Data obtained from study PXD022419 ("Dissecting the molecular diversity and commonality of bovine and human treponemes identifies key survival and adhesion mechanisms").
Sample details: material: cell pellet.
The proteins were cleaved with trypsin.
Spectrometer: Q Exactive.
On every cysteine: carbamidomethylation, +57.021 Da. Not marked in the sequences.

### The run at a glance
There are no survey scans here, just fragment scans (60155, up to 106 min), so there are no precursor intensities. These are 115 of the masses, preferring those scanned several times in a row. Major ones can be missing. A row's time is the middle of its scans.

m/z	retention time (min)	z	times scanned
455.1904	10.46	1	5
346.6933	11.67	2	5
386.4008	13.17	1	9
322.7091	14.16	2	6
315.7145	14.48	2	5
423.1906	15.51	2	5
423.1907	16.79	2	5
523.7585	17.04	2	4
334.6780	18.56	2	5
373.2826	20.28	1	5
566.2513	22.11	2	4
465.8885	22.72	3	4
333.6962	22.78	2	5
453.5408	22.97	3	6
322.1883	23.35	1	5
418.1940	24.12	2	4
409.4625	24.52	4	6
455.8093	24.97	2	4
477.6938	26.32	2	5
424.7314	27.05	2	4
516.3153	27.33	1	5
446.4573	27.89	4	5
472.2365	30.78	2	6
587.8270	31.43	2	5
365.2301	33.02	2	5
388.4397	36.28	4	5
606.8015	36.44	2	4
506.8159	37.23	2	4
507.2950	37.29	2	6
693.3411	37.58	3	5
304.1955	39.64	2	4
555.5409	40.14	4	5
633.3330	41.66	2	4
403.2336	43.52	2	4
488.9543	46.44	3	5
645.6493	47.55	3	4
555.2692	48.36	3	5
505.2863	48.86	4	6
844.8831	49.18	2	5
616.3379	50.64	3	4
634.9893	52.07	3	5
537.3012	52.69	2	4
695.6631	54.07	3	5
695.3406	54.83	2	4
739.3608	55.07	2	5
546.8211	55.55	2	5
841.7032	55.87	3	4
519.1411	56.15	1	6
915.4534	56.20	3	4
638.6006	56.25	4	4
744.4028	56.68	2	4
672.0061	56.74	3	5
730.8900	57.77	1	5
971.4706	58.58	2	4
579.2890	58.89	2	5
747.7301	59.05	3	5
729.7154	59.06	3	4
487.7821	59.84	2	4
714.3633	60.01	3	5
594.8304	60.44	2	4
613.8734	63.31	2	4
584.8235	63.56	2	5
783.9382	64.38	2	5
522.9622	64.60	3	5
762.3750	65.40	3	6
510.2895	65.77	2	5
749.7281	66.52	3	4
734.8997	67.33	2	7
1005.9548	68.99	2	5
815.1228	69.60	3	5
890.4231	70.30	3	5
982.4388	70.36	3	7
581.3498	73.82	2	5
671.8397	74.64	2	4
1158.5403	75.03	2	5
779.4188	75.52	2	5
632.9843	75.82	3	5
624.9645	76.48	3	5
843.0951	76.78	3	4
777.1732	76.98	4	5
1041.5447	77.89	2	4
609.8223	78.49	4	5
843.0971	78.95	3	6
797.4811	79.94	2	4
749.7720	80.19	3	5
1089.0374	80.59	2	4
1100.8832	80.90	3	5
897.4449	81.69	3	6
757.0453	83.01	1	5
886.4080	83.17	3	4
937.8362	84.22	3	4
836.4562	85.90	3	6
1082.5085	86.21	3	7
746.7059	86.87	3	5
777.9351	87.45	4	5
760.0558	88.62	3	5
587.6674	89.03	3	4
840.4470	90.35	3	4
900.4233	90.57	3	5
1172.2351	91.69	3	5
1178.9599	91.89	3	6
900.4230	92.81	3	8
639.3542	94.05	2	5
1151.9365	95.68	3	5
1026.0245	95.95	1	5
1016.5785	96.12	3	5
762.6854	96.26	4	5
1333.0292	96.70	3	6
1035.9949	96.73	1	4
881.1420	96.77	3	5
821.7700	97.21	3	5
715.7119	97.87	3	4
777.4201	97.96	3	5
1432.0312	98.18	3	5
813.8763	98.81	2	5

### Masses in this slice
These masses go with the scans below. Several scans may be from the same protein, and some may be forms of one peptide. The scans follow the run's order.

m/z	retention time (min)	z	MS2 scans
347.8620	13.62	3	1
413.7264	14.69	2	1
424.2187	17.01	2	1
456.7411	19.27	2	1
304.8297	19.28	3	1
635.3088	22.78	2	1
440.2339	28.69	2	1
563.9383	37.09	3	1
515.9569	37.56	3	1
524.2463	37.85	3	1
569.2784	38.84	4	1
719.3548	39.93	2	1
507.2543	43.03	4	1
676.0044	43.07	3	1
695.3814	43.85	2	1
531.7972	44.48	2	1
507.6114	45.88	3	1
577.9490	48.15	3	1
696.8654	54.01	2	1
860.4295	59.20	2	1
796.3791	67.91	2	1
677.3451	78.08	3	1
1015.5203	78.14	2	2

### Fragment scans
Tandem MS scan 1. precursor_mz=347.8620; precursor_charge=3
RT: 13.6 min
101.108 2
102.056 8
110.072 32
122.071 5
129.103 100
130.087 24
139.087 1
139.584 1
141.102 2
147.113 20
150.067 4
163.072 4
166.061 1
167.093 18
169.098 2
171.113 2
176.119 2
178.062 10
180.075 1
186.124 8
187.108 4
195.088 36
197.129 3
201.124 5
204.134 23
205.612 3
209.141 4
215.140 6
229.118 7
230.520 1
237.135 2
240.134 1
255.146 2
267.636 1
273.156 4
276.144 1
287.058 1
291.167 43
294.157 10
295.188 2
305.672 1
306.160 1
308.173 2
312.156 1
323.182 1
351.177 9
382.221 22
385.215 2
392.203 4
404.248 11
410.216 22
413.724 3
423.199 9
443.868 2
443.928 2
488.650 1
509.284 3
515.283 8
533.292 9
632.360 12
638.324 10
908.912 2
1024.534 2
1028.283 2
Proposed peptide: SKGHVEISGK
Posterior probability: 99%
Annotated peaks: imm. K (101.108), imm. E (102.056), imm. H (110.072), y(1)-H2O (129.103), y(1)-NH3 (130.087), y(1) (147.113), int. GH-CO (167.093), y(2)-H2O (186.124), y(2)-NH3 (187.108), int. GH (195.088), int. IS (201.124), y(2) (204.134), b(4)++ (205.612), int. HV-CO (209.141), int. VE (229.118), int. HV (237.135), b(5)++ (255.146), b(3) (273.156), y(3) (291.167), int. GHV (294.157), y(6)-NH3++ (308.173), int. KGH (323.182), a(4) (382.221), y(7)++ (385.215), b(4)-H2O (392.203), y(4) (404.248), b(4) (410.216), y(8)++ (413.724), int. GHVE (423.199), b(5) (509.284), y(5)-H2O (515.283), y(5) (533.292), y(6) (632.360), b(6) (638.324)

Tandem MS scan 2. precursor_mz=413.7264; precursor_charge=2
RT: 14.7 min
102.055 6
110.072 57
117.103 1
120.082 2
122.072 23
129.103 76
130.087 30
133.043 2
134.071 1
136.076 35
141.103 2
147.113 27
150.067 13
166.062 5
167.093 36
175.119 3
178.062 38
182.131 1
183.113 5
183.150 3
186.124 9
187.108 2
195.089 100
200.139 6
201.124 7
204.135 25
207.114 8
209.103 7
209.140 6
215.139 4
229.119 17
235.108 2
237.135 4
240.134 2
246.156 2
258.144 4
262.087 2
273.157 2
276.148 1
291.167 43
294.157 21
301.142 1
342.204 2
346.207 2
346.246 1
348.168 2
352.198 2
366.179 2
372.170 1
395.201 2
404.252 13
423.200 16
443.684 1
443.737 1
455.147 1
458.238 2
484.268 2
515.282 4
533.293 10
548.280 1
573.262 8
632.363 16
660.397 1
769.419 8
Against scan 1, the neutral mass is about 215.13 Da lighter. Recurring here: that scan's y(1), y(2), y(3), y(4), y(5) and y(6). Shifted by that mass: scan 1's b(4) to 195.089 (b(2) here), b(5) to 294.157 (b(3) here), b(6) to 423.200 (b(4) here).
Proposed peptide: GHVEISGK
Posterior probability: 99%
Annotated peaks: imm. E (102.055), imm. H (110.072), y(1)-H2O (129.103), y(1)-NH3 (130.087), y(1) (147.113), a(2) (167.093), int. IS-H2O (183.113), y(2)-H2O (186.124), y(2)-NH3 (187.108), b(2) (195.089), int. IS (201.124), y(2) (204.135), int. HV-CO (209.140), int. VE (229.119), int. HV (237.135), y(5)-H2O++ (258.144), y(3)-H2O (273.157), b(3)-H2O (276.148), y(3) (291.167), b(3) (294.157), int. VEI (342.204), int. HVE-H2O (348.168), int. HVE (366.179), y(4) (404.252), b(4) (423.200), y(5)-H2O (515.282), y(5) (533.293), y(6) (632.363), y(7) (769.419)

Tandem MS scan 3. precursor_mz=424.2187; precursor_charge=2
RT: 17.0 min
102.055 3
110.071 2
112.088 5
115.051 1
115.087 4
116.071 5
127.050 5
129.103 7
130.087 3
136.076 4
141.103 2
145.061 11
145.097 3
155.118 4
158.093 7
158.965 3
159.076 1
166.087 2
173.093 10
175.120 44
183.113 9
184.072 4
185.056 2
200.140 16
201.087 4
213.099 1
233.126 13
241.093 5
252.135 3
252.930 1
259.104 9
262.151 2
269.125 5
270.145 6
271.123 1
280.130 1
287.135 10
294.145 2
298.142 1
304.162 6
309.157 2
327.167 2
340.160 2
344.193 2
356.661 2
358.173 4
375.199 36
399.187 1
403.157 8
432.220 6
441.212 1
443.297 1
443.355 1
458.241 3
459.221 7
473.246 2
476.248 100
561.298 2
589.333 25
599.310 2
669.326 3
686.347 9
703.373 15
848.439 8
Proposed peptide: GSNITAER
Posterior probability: 99%
Annotated peaks: imm. E (102.055), imm. R-NH3 (112.088), b(2)-H2O (127.050), b(2) (145.061), int. TA-CO (145.097), y(1)-NH3 (158.093), int. TA (173.093), y(1) (175.120), int. AE (201.087), b(3)-H2O (241.093), b(3) (259.104), y(2)-NH3 (287.135), y(2) (304.162), y(3)-NH3 (358.173), y(3) (375.199), y(4)-H2O (458.241), y(4)-NH3 (459.221), y(4) (476.248), y(5) (589.333), y(6)-NH3 (686.347), y(6) (703.373)

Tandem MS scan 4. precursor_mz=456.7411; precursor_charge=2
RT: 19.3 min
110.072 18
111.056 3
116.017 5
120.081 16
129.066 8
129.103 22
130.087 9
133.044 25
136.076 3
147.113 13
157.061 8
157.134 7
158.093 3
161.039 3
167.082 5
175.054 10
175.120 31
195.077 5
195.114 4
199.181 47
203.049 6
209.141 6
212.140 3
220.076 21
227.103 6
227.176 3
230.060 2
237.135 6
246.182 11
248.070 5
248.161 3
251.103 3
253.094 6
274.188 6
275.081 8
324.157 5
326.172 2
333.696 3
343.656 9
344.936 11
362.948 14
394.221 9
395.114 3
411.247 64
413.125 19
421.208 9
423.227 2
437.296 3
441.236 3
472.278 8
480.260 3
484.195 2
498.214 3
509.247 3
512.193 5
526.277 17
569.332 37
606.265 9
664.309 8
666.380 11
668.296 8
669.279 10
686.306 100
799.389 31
Proposed peptide: IICDHVR
Posterior probability: 99%
Annotated peaks: imm. H (110.072), imm. C(cam) (133.044), y(1)-NH3 (158.093), y(1) (175.120), a(2) (199.181), int. HV-CO (209.141), b(2) (227.176), int. HV (237.135), int. DH (253.094), y(2) (274.188), y(5)++ (343.656), y(3)-NH3 (394.221), y(3) (411.247), int. CDH (413.125), y(4)-NH3 (509.247), int. CDHV (512.193), y(4) (526.277), y(5)-H2O (668.296), y(5)-NH3 (669.279), y(5) (686.306), y(6) (799.389)

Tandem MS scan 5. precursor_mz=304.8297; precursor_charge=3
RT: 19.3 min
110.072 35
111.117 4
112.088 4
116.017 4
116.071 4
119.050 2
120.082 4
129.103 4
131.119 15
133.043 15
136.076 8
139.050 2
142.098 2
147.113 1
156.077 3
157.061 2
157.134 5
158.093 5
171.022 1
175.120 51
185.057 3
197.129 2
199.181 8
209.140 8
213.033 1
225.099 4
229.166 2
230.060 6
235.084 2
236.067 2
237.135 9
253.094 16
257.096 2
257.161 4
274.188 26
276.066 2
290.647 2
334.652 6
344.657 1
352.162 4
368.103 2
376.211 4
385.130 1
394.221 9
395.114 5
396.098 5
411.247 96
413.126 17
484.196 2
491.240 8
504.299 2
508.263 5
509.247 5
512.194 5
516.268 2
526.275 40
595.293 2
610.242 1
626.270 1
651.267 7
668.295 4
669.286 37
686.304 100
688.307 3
The same neutral mass as scan 4, at another charge and at about the same time. The peaks in common include that scan's y(1), y(2), y(3), y(4) and y(5).
Proposed peptide: IICDHVR
Posterior probability: 99%
Annotated peaks: imm. H (110.072), imm. R-NH3 (112.088), imm. C(cam) (133.043), y(1)-NH3 (158.093), y(1) (175.120), a(2) (199.181), int. HV-CO (209.140), int. DH-CO (225.099), int. HV (237.135), int. DH (253.094), y(2)-NH3 (257.161), y(2) (274.188), int. CD (276.066), y(5)-H2O++ (334.652), int. DHV (352.162), y(3)-NH3 (394.221), y(3) (411.247), int. CDH (413.126), y(4)-H2O (508.263), y(4)-NH3 (509.247), int. CDHV (512.194), y(4) (526.275), y(5)-H2O (668.295), y(5)-NH3 (669.286), y(5) (686.304)

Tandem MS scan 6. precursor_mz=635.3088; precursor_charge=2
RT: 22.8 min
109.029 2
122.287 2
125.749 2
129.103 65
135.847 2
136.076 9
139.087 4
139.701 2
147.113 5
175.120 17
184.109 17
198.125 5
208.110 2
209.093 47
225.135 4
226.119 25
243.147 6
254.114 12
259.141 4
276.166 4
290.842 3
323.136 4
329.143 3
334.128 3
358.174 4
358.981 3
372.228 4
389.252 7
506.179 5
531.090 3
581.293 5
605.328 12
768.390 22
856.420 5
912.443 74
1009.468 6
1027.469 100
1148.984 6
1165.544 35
Proposed peptide: NKDGSYSELTR
Posterior probability: 99%
Annotated peaks: imm. Y (136.076), y(1) (175.120), b(2)-H2O (225.135), b(2)-NH3 (226.119), b(2) (243.147), y(2)-NH3 (259.141), y(2) (276.166), b(3) (358.174), y(3)-NH3 (372.228), y(3) (389.252), y(5) (605.328), y(6) (768.390), y(8) (912.443), y(9)-H2O (1009.468), y(9) (1027.469)

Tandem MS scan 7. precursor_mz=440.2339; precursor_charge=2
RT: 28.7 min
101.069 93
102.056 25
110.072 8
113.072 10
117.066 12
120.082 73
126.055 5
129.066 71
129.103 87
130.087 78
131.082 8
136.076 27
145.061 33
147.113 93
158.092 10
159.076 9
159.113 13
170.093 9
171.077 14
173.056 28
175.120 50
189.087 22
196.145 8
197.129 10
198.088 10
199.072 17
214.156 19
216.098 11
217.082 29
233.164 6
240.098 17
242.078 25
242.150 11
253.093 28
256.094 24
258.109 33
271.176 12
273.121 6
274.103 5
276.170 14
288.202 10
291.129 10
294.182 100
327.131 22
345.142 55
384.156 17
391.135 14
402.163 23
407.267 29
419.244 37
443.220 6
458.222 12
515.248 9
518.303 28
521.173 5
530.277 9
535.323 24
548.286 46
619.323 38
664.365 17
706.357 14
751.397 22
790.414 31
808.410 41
Proposed peptide: AGSEQIFK
Posterior probability: 99%
Annotated peaks: a(2) (101.069), imm. E (102.056), int. GS-CO (117.066), imm. F (120.082), b(2) (129.066), y(1)-H2O (129.103), y(1)-NH3 (130.087), int. GS (145.061), y(1) (147.113), int. SE-CO (189.087), b(3)-H2O (198.088), int. SE-H2O (199.072), int. QI-CO (214.156), b(3) (216.098), int. SE (217.082), int. EQ-H2O (240.098), int. QI (242.150), int. GSE-H2O (256.094), int. EQ (258.109), int. GSE (274.103), y(2)-H2O (276.170), y(2) (294.182), b(4)-H2O (327.131), b(4) (345.142), int. GSEQ (402.163), y(3) (407.267), int. SEQI (458.222), y(4)-NH3 (518.303), y(4) (535.323), y(5) (664.365), y(6) (751.397), y(7)-H2O (790.414)
Likely co-fragmented peptide: DGSAEMLR/2 at m/z 439.71, with b(2) (173.056), y(1) (175.120), y(2) (288.202), y(3) (419.244), y(4) (548.286), y(5) (619.323), y(6) (706.357)

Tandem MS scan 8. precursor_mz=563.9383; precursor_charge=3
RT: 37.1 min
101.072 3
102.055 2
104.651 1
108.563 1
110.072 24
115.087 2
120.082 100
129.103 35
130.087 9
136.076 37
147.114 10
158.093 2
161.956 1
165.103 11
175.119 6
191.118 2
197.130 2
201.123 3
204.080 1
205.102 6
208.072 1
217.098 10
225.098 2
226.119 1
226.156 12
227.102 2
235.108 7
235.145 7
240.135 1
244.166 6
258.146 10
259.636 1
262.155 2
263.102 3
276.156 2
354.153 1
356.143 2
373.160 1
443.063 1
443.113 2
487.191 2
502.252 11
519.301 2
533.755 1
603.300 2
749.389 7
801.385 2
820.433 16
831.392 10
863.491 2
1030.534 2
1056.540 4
Proposed peptide: FDFSHPKPMTPEEK
Posterior probability: 99%
Annotated peaks: imm. E (102.055), imm. H (110.072), imm. F (120.082), y(1)-H2O (129.103), y(1)-NH3 (130.087), y(1) (147.114), int. SH (225.098), int. PK (226.156), int. PE (227.102), a(2) (235.108), y(2)-H2O (258.146), b(2) (263.102), y(2) (276.156), int. PEE (356.143), int. DFSH (487.191), y(4) (502.252), y(5) (603.300), y(7) (831.392), y(9) (1056.540)

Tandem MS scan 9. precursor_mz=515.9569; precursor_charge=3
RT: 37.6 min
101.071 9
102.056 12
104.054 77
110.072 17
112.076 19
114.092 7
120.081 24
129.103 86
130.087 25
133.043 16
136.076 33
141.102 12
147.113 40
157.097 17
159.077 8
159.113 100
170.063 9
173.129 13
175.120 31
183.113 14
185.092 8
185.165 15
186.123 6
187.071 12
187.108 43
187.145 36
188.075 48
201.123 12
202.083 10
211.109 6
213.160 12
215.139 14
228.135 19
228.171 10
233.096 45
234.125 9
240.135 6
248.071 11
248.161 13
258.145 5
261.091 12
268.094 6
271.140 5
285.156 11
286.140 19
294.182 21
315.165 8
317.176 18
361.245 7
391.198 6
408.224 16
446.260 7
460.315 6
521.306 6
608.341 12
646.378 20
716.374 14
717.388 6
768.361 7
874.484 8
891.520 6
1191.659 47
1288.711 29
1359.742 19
Proposed peptide: SVAPSNVGAGYVLRR
Posterior probability: 90%
Annotated peaks: imm. Y (136.076), a(2) (159.113), y(1) (175.120), b(2) (187.108), b(3)-H2O (240.135), b(3) (258.145), int. NVG (271.140), int. AGYV (391.198), y(8)++ (446.260), y(8)-NH3 (874.484), y(8) (891.520), y(11) (1191.659), y(12) (1288.711), y(13) (1359.742)
Likely co-fragmented peptide: INGVGEVLTK/2 at m/z 515.30, with y(1) (147.113), b(2) (228.135), y(2) (248.161), b(3) (285.156), y(3) (361.245), y(4) (460.315), y(6) (646.378)

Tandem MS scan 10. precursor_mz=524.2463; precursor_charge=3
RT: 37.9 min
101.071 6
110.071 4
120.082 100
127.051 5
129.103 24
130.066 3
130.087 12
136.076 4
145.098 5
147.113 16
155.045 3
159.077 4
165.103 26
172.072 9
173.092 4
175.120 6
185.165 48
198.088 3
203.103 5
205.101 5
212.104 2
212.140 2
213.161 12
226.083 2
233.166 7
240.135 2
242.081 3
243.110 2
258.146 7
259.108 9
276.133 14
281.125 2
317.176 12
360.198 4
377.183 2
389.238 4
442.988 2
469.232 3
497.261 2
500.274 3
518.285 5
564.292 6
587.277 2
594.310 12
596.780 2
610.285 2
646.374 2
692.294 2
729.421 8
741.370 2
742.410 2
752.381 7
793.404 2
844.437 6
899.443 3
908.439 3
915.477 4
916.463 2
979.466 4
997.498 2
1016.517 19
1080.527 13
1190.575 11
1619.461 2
Proposed peptide: GNAEWNFSAPHGAGR
Posterior probability: 99%
Annotated peaks: imm. H (110.071), imm. F (120.082), b(2)-NH3 (155.045), b(2) (172.072), y(1) (175.120), b(3)-NH3 (226.083), b(3) (243.110), y(4) (360.198), y(5) (497.261), y(6) (594.310), y(8) (752.381), y(9) (899.443)
Likely co-fragmented peptide: VLFQTADM(ox)KELEK/3 at m/z 523.27, with y(1) (147.113), b(2) (213.161), y(3) (389.238), y(4) (518.285), y(5) (646.374), y(7) (908.439), y(9) (1080.527)

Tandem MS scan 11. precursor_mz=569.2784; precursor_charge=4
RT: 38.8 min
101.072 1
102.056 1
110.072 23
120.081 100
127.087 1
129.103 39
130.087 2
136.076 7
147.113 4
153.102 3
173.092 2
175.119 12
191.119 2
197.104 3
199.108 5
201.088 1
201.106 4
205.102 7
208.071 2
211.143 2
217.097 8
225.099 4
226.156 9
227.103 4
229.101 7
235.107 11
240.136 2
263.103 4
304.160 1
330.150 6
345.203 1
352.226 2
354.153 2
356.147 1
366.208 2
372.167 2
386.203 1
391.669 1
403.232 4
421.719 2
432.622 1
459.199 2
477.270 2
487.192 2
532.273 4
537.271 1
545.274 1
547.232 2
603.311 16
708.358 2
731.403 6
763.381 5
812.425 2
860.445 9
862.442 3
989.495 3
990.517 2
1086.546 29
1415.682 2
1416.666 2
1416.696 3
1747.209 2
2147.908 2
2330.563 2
Compared with scan 8, this peptide measures about 584.29 Da heavier. The peaks in common include that scan's b(2). Moved by the same mass: that scan's y(1) to 731.403 (y(6) here), y(2) to 860.445 (y(7) here), y(4) to 1086.546 (y(9) here), y(7) to 1415.682 (y(12) here).
Proposed peptide: FDFSHPKPMTPEEKAEVER
Posterior probability: 99%
Annotated peaks: imm. E (102.056), imm. H (110.072), imm. F (120.081), int. AE-CO (173.092), y(1) (175.119), int. SH-CO (197.104), int. TP (199.108), int. AE (201.088), int. PM-CO (201.106), int. SH (225.099), int. PK (226.156), int. PE (227.103), int. PM (229.101), a(2) (235.107), b(2) (263.103), y(2) (304.160), int. PMT (330.150), int. PEE (356.147), y(6)++ (366.208), int. FSH (372.167), y(3)-NH3 (386.203), y(3) (403.232), y(7)-H2O++ (421.719), int. DFSH (487.192), y(4) (532.273), y(5) (603.311), y(12)++ (708.358), y(6) (731.403), y(13)-H2O++ (763.381), y(7) (860.445), y(8) (989.495), y(9) (1086.546), y(12) (1415.682), y(12) iso1 (1416.696)

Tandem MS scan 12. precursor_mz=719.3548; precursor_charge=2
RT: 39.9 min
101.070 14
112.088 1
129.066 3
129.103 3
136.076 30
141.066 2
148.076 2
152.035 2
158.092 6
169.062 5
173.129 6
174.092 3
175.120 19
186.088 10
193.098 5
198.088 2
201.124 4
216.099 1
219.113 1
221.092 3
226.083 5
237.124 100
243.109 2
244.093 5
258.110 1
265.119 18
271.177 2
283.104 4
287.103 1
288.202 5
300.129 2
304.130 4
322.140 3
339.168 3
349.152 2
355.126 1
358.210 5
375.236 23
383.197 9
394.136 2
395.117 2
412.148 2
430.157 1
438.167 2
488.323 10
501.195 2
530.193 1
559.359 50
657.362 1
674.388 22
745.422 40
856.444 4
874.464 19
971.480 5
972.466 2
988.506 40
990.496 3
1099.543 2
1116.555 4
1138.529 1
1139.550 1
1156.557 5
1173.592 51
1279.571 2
Proposed peptide: TYGQNEADAISIR
Posterior probability: 99%
Annotated peaks: imm. Q (101.070), imm. R-NH3 (112.088), imm. Y (136.076), y(1)-NH3 (158.092), int. IS-CO (173.129), y(1) (175.120), int. GQ (186.088), int. YG-CO (193.098), int. IS (201.124), int. NE-CO (216.099), int. YG (221.092), int. NE-H2O (226.083), a(2) (237.124), int. QN (243.109), int. NE (244.093), int. ADA (258.110), b(2) (265.119), y(2)-NH3 (271.177), y(2) (288.202), int. GQN (300.129), b(3)-H2O (304.130), b(3) (322.140), int. YGQ (349.152), y(3)-NH3 (358.210), y(3) (375.236), int. NEAD (430.157), y(4) (488.323), y(5) (559.359), y(6)-NH3 (657.362), y(6) (674.388), y(7) (745.422), y(8)-H2O (856.444), y(8) (874.464), y(9)-NH3 (971.480), y(9) (988.506), y(10)-NH3 (1099.543), y(10) (1116.555), y(11)-NH3 (1156.557), y(11) (1173.592)

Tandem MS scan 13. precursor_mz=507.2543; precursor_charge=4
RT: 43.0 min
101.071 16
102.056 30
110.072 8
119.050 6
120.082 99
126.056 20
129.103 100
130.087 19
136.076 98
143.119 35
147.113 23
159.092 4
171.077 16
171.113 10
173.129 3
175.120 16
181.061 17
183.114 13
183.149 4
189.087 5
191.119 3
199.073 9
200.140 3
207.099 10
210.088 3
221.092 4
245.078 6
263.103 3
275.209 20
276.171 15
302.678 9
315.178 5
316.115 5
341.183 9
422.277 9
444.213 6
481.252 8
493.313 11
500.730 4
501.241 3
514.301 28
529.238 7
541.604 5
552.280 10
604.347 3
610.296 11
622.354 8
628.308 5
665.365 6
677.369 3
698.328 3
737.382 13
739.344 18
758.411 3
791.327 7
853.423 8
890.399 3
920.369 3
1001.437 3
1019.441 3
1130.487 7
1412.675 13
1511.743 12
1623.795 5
Proposed peptide: ESGLQVNREEFDEAFKK
Posterior probability: 99%
Annotated peaks: imm. Q (101.071), a(1) (102.056), imm. F (120.082), y(1)-H2O (129.103), y(1)-NH3 (130.087), y(1) (147.113), a(2) (189.087), b(2)-H2O (199.073), y(2) (275.209), y(5)-H2O++ (302.678), int. DEA (316.115), y(3) (422.277), y(4) (493.313), int. NREE (529.238), y(5)-H2O (604.347), y(5) (622.354), y(11)-NH3++ (698.328), y(6) (737.382), y(11) (1412.675), y(12) (1511.743)

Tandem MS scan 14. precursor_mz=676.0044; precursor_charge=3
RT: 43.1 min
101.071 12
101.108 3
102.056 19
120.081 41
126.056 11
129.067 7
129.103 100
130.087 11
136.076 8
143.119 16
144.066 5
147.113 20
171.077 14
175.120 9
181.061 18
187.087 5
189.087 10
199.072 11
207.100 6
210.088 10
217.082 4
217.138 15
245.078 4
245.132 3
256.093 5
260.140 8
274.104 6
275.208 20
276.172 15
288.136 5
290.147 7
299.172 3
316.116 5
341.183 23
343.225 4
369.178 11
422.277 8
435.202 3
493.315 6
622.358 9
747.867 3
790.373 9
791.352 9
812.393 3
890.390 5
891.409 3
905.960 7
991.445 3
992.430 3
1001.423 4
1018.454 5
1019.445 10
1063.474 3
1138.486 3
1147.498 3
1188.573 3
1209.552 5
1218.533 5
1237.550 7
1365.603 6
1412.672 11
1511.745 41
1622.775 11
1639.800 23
Same neutral mass as scan 13, at another charge and at about the same time. Shared peaks include scan 13's y(1), y(2), y(3), y(4), y(5), y(11) and y(12).
Proposed peptide: ESGLQVNREEFDEAFKK
Posterior probability: 99%
Annotated peaks: imm. Q (101.071), imm. K (101.108), a(1) (102.056), imm. F (120.081), y(1)-H2O (129.103), y(1)-NH3 (130.087), y(1) (147.113), a(2) (189.087), b(2)-H2O (199.072), b(2) (217.082), b(3)-H2O (256.093), b(3) (274.104), y(2) (275.208), int. GLQ (299.172), int. DEA (316.116), b(4)-H2O (369.178), y(3) (422.277), y(4) (493.315), y(5) (622.358), y(12)-NH3++ (747.867), y(11) (1412.672), y(12) (1511.745), y(13)-NH3 (1622.775), y(13) (1639.800)

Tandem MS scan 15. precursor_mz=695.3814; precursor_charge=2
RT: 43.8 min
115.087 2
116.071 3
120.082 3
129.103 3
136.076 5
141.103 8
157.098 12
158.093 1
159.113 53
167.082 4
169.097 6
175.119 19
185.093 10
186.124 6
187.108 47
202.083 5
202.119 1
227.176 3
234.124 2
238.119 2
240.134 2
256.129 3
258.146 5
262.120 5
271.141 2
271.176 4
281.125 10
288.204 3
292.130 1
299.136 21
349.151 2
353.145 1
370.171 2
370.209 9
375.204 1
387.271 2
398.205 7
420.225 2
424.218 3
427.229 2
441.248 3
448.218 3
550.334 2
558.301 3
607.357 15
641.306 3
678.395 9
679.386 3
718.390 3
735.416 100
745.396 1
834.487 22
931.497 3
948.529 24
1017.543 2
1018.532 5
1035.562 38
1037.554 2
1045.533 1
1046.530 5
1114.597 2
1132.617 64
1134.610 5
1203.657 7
Relative to scan 9, this peptide measures about 156.10 Da lighter. Recurring here: scan 9's b(2), b(3) and y(1). Moved by the same mass: that scan's y(8) to 735.416 (y(7) here), y(11) to 1035.562 (y(10) here), y(12) to 1132.617 (y(11) here), y(13) to 1203.657 (y(12) here).
Proposed peptide: SVAPSNVGAGYVLR
Posterior probability: 99%
Annotated peaks: int. VG-CO (129.103), imm. Y (136.076), int. VG (157.098), y(1)-NH3 (158.093), a(2) (159.113), int. PS-H2O (167.082), b(2)-H2O (169.097), y(1) (175.119), int. PS (185.093), b(2) (187.108), int. SN (202.083), int. APS-H2O (238.119), b(3)-H2O (240.134), int. APS (256.129), b(3) (258.146), int. NVG (271.141), y(2)-NH3 (271.176), int. PSN-H2O (281.125), y(2) (288.204), int. AGY (292.130), int. PSN (299.136), int. GAGY (349.151), int. APSN (370.171), y(3) (387.271), int. PSNV (398.205), b(5)-H2O (424.218), y(4) (550.334), y(11)-NH3++ (558.301), y(5) (607.357), y(6) (678.395), y(7)-NH3 (718.390), y(7) (735.416), y(8) (834.487), y(9)-NH3 (931.497), y(9) (948.529), y(10)-H2O (1017.543), y(10)-NH3 (1018.532), y(10) (1035.562), y(11)-H2O (1114.597), y(11) (1132.617), y(12) (1203.657)

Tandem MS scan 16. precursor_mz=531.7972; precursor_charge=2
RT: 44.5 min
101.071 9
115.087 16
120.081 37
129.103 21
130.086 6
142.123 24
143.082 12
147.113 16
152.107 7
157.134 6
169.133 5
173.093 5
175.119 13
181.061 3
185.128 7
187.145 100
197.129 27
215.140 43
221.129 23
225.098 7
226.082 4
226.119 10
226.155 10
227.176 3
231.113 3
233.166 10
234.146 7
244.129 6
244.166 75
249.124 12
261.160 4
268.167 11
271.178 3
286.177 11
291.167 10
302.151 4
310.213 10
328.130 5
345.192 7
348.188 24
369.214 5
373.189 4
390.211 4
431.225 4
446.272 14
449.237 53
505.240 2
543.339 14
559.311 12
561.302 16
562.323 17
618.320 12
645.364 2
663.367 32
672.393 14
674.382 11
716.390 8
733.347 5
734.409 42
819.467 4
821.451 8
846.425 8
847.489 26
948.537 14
Proposed peptide: AATFILSDPK
Posterior probability: 99%
Annotated peaks: a(2) (115.087), imm. F (120.081), y(1)-H2O (129.103), y(1)-NH3 (130.086), b(2) (143.082), y(1) (147.113), b(3)-H2O (226.119), y(2)-H2O (226.155), b(3) (244.129), y(2) (244.166), b(4)-H2O (373.189), y(5) (559.311), y(6) (672.393), y(7) (819.467)
Likely co-fragmented peptide: ITLATITGGSK/2 at m/z 531.32, with b(2) (215.140), y(2) (234.146), y(3) (291.167), y(4) (348.188), y(5) (449.237), y(6) (562.323), y(7) (663.367), y(8) (734.409), y(9) (847.489), y(10) (948.537)

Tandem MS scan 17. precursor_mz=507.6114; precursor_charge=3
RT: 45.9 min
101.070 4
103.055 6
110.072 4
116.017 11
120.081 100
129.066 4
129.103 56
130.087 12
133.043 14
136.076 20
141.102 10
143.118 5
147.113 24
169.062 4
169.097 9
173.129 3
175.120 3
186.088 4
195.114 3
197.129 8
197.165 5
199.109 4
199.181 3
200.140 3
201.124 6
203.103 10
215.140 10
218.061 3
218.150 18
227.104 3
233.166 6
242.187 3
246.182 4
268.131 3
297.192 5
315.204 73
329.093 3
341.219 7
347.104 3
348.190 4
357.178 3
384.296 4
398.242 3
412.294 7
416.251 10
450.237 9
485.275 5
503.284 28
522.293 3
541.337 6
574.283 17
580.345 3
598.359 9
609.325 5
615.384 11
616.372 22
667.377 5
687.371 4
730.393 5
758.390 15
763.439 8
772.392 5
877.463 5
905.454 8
Proposed peptide: KLGIEGCFLSTPAK
Posterior probability: 99%
Annotated peaks: imm. F (120.081), y(1)-H2O (129.103), y(1)-NH3 (130.087), imm. C(cam) (133.043), b(3)-H2O++ (141.102), y(1) (147.113), int. PA (169.097), int. TP (199.109), y(2)-H2O (200.140), y(2)-NH3 (201.124), int. GC (218.061), y(2) (218.150), b(2) (242.187), y(3)-H2O (297.192), y(3) (315.204), int. EGC-H2O (329.093), int. EGC (347.104), int. FLS (348.190), int. GIEG (357.178), a(4) (384.296), y(4)-H2O (398.242), b(4) (412.294), y(4) (416.251), y(5)-H2O (485.275), y(5) (503.284), b(5) (541.337), b(6)-H2O (580.345), b(6) (598.359), y(6) (616.372), a(7) (730.393), b(7) (758.390), y(7) (763.439), a(8) (877.463), b(8) (905.454)

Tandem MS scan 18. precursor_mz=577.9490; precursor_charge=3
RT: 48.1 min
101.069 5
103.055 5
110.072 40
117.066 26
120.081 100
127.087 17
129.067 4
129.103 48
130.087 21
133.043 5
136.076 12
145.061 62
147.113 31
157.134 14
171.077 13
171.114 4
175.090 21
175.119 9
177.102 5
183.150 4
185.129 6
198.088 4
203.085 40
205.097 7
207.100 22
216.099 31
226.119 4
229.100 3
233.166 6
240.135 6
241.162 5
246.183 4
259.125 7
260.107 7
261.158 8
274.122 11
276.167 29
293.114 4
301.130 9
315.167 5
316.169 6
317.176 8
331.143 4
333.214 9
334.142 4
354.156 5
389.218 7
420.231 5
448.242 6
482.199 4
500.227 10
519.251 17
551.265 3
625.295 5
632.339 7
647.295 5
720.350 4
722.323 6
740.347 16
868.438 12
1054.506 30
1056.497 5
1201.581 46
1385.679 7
Proposed peptide: SGAMALFGEKYEDSVK
Posterior probability: 99%
Annotated peaks: a(2) (117.066), imm. F (120.081), int. GA (129.067), y(1)-H2O (129.103), y(1)-NH3 (130.087), imm. Y (136.076), b(2) (145.061), y(1) (147.113), int. AL-CO (157.134), int. AM-CO (175.090), int. FG-CO (177.102), int. AL (185.129), b(3)-H2O (198.088), int. AM (203.085), int. FG (205.097), b(3) (216.099), int. LF-CO (233.166), y(2) (246.183), int. GAM (260.107), int. LF (261.158), int. AMA (274.122), int. YE (293.114), int. GEK (315.167), int. MAL (316.169), int. GAMA (331.143), y(3) (333.214), int. FGE (334.142), int. ALFG (389.218), y(4) (448.242), y(9)-NH3++ (519.251), y(6) (740.347), y(7) (868.438), y(9) (1054.506), y(10) (1201.581), y(12) (1385.679)

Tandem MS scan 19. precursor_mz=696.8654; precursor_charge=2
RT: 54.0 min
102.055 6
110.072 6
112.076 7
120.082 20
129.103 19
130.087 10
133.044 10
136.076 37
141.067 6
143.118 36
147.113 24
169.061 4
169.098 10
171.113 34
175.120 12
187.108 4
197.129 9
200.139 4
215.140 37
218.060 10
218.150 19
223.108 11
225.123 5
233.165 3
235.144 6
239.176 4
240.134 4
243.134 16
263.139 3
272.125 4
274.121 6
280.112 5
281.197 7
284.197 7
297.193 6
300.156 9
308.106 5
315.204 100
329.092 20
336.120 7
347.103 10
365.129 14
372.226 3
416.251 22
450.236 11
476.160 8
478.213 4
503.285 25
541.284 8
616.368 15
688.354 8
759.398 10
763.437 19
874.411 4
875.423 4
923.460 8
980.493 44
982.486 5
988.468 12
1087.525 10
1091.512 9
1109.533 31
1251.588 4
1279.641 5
Compared with scan 17, this peptide measures about 128.10 Da lighter. Recurring here: scan 17's y(1), y(2), y(3), y(4), y(5), y(6) and y(7). Shifted by that mass: scan 17's b(4) to 284.197 (b(3) here).
Proposed peptide: LGIEGCFLSTPAK
Posterior probability: 99%
Annotated peaks: imm. E (102.055), imm. F (120.082), y(1)-H2O (129.103), y(1)-NH3 (130.087), imm. C(cam) (133.044), a(2) (143.118), y(1) (147.113), int. PA (169.098), b(2) (171.113), y(2)-H2O (200.139), int. IE-CO (215.140), int. GC (218.060), y(2) (218.150), int. IE-H2O (225.123), int. IE (243.134), int. CF-CO (280.112), b(3) (284.197), y(3)-H2O (297.193), int. GIE (300.156), int. CF (308.106), y(3) (315.204), int. EGC-H2O (329.092), int. EGC (347.103), int. GCF (365.129), y(4) (416.251), int. GCFL (478.213), y(5) (503.285), y(6) (616.368), precursor-NH3++ (688.354), y(7) (763.437), y(8) (923.460), y(9) (980.493), y(10)-H2O (1091.512), y(10) (1109.533), y(12) (1279.641)

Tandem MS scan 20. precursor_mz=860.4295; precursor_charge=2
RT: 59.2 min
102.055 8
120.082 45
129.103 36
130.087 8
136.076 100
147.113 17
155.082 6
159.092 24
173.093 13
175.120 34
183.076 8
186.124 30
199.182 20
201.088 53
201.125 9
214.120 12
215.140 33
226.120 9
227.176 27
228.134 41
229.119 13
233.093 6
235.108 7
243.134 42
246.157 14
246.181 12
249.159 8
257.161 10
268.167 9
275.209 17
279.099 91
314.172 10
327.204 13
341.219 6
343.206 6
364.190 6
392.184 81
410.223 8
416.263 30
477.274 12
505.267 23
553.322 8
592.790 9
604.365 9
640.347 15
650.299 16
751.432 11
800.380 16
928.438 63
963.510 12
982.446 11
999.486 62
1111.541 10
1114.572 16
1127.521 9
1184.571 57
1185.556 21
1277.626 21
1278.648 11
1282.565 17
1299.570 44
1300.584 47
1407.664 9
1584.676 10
Proposed peptide: EAIEYSFEFLTDKK
Posterior probability: 99%
Annotated peaks: a(1) (102.055), imm. F (120.082), y(1)-H2O (129.103), y(1)-NH3 (130.087), imm. Y (136.076), y(1) (147.113), a(2) (173.093), b(2)-H2O (183.076), b(2) (201.088), y(2) (275.209), b(3) (314.172), y(8)-H2O++ (505.267), y(5) (604.365), y(6) (751.432), y(9) (1114.572), y(10) (1277.626)

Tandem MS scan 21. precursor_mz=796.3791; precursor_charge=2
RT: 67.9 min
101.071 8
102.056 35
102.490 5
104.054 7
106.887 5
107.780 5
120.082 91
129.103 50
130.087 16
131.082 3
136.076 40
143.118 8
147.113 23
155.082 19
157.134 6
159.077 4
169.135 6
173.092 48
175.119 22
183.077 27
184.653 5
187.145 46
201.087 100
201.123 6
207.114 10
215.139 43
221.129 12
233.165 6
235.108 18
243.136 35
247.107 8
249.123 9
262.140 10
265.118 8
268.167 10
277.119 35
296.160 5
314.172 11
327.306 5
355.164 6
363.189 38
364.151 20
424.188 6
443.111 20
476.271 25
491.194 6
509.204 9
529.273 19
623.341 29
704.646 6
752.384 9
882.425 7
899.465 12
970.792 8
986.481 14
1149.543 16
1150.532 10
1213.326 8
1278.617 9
Against scan 20, the neutral mass is about 128.10 Da lighter. The peaks in common include scan 20's b(2), b(3) and y(1). Moved by the same mass: that scan's y(5) to 476.271 (y(4) here), y(6) to 623.341 (y(5) here), y(9) to 986.481 (y(8) here), y(10) to 1149.543 (y(9) here).
Proposed peptide: EAIEYSFEFLTDK
Posterior probability: 99%
Annotated peaks: a(1) (102.056), imm. F (120.082), y(1)-H2O (129.103), y(1)-NH3 (130.087), imm. Y (136.076), y(1) (147.113), a(2) (173.092), b(2)-H2O (183.077), int. LT-CO (187.145), b(2) (201.087), int. SF-CO (207.114), int. LT (215.139), int. SF (235.108), int. IE (243.136), int. FE-CO (249.123), y(2) (262.140), int. FE (277.119), b(3)-H2O (296.160), b(3) (314.172), y(3) (363.189), int. SFE (364.151), int. FEF (424.188), y(4) (476.271), y(5) (623.341), y(6) (752.384), y(7)-NH3 (882.425), y(7) (899.465), y(8) (986.481), y(9) (1149.543)

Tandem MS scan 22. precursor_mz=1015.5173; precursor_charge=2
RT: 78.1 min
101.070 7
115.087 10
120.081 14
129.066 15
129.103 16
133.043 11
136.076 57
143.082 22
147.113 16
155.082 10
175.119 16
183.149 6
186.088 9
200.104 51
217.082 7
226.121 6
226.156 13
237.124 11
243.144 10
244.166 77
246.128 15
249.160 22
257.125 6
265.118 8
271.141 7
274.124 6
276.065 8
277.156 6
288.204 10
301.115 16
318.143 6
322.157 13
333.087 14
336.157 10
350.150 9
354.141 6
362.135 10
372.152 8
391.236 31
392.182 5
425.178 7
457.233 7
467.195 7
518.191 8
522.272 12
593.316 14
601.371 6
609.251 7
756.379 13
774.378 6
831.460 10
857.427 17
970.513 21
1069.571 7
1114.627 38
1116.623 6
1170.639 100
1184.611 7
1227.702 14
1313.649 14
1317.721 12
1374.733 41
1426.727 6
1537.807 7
Proposed peptide: LYDTYGFPIELTEELAR
Posterior probability: 99%
Annotated peaks: imm. F (120.081), imm. Y (136.076), y(1) (175.119), a(2) (249.160), b(2) (277.156), b(3) (392.182), y(7) (831.460), y(10) (1170.639), y(11) (1317.721), y(12) (1374.733), y(13) (1537.807)
Likely co-fragmented peptide: AAGAGDCIEDVLTYAMFPK/2 at m/z 1014.98, with b(2) (143.082), y(1) (147.113), b(3) (200.104), y(2) (244.166), b(4) (271.141), y(3) (391.236), y(5) (593.316), y(6) (756.379), y(7) (857.427), y(8) (970.513), y(10) (1184.611), y(11) (1313.649), y(12) (1426.727)

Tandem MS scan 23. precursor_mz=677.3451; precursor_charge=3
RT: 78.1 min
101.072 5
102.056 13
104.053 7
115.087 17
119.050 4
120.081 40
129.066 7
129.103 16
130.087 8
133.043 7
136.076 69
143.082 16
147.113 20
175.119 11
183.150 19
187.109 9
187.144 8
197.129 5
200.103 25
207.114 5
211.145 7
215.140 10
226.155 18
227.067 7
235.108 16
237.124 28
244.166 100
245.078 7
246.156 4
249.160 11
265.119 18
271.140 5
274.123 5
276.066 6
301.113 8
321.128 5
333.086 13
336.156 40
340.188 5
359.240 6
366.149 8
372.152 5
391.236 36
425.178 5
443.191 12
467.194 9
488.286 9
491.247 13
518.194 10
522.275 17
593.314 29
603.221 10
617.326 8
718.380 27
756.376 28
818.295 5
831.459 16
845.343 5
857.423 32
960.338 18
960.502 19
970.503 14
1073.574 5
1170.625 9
Same neutral mass as scan 22, in a different charge state and at about the same time. Shared peaks include scan 22's y(1), y(7) and y(10).
Proposed peptide: LYDTYGFPIELTEELAR
Posterior probability: 99%
Annotated peaks: imm. E (102.056), imm. F (120.081), imm. Y (136.076), y(1) (175.119), y(2) (246.156), a(2) (249.160), int. PIE (340.188), y(3) (359.240), y(4) (488.286), y(5) (617.326), y(6) (718.380), y(7) (831.459), y(8) (960.502), y(9) (1073.574), y(10) (1170.625)
Likely co-fragmented peptide: AAGAGDCIEDVLTYAMFPK/3 at m/z 676.99, with b(2) (143.082), y(1) (147.113), b(3) (200.103), y(2) (244.166), b(4) (271.140), y(3) (391.236), b(6) (443.191), y(4) (522.275), y(5) (593.314), b(7) (603.221), y(6) (756.376), b(9) (845.343), y(7) (857.423), y(8) (970.503)

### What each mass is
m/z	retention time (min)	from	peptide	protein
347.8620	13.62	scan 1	SKGHVEISGK	alaS
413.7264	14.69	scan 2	GHVEISGK	alaS
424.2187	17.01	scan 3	GSNITAER	alaS
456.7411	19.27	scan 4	IICDHVR	alaS
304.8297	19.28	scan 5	IICDHVR	alaS
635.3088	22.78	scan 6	NKDGSYSELTR	alaS
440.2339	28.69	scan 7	AGSEQIFK	alaS
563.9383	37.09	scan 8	FDFSHPKPMTPEEK	alaS
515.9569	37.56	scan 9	SVAPSNVGAGYVLRR	alaS
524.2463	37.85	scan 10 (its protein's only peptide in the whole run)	GNAEWNFSAPHGAGR	3'-phosphate/5'-hydroxy nucleic acid ligase (A0A0B7GXE5) (rests on one peptide)
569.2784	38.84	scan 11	FDFSHPKPMTPEEKAEVER	alaS
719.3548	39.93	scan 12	TYGQNEADAISIR	alaS
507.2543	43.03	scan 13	ESGLQVNREEFDEAFKK	alaS
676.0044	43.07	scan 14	ESGLQVNREEFDEAFKK	alaS
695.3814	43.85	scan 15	SVAPSNVGAGYVLR	alaS
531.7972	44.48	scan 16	AATFILSDPK	alaS
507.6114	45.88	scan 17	KLGIEGCFLSTPAK	alaS
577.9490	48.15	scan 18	SGAMALFGEKYEDSVK	alaS
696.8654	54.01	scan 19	LGIEGCFLSTPAK	alaS
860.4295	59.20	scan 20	EAIEYSFEFLTDKK	alaS
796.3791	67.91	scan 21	EAIEYSFEFLTDK	alaS
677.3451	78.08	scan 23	LYDTYGFPIELTEELAR	alaS
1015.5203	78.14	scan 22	LYDTYGFPIELTEELAR	alaS

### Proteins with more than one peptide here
- Scans 1, 2, 3, 4, 5, 6, 7, 8, 9, 11, 12, 13, 14, 15, 16, 17, 18, 19, 20, 21, 22 and 23: 19 peptides of Alanine--tRNA ligase (alaS, A0A0B7GYM9, Treponema phagedenis). These scans cover residues 20-29, 103-116, 217-227, 269-313, 324-337, 402-435, 442-449, 485-492, 495-513 and 538-553 of its 600 residues.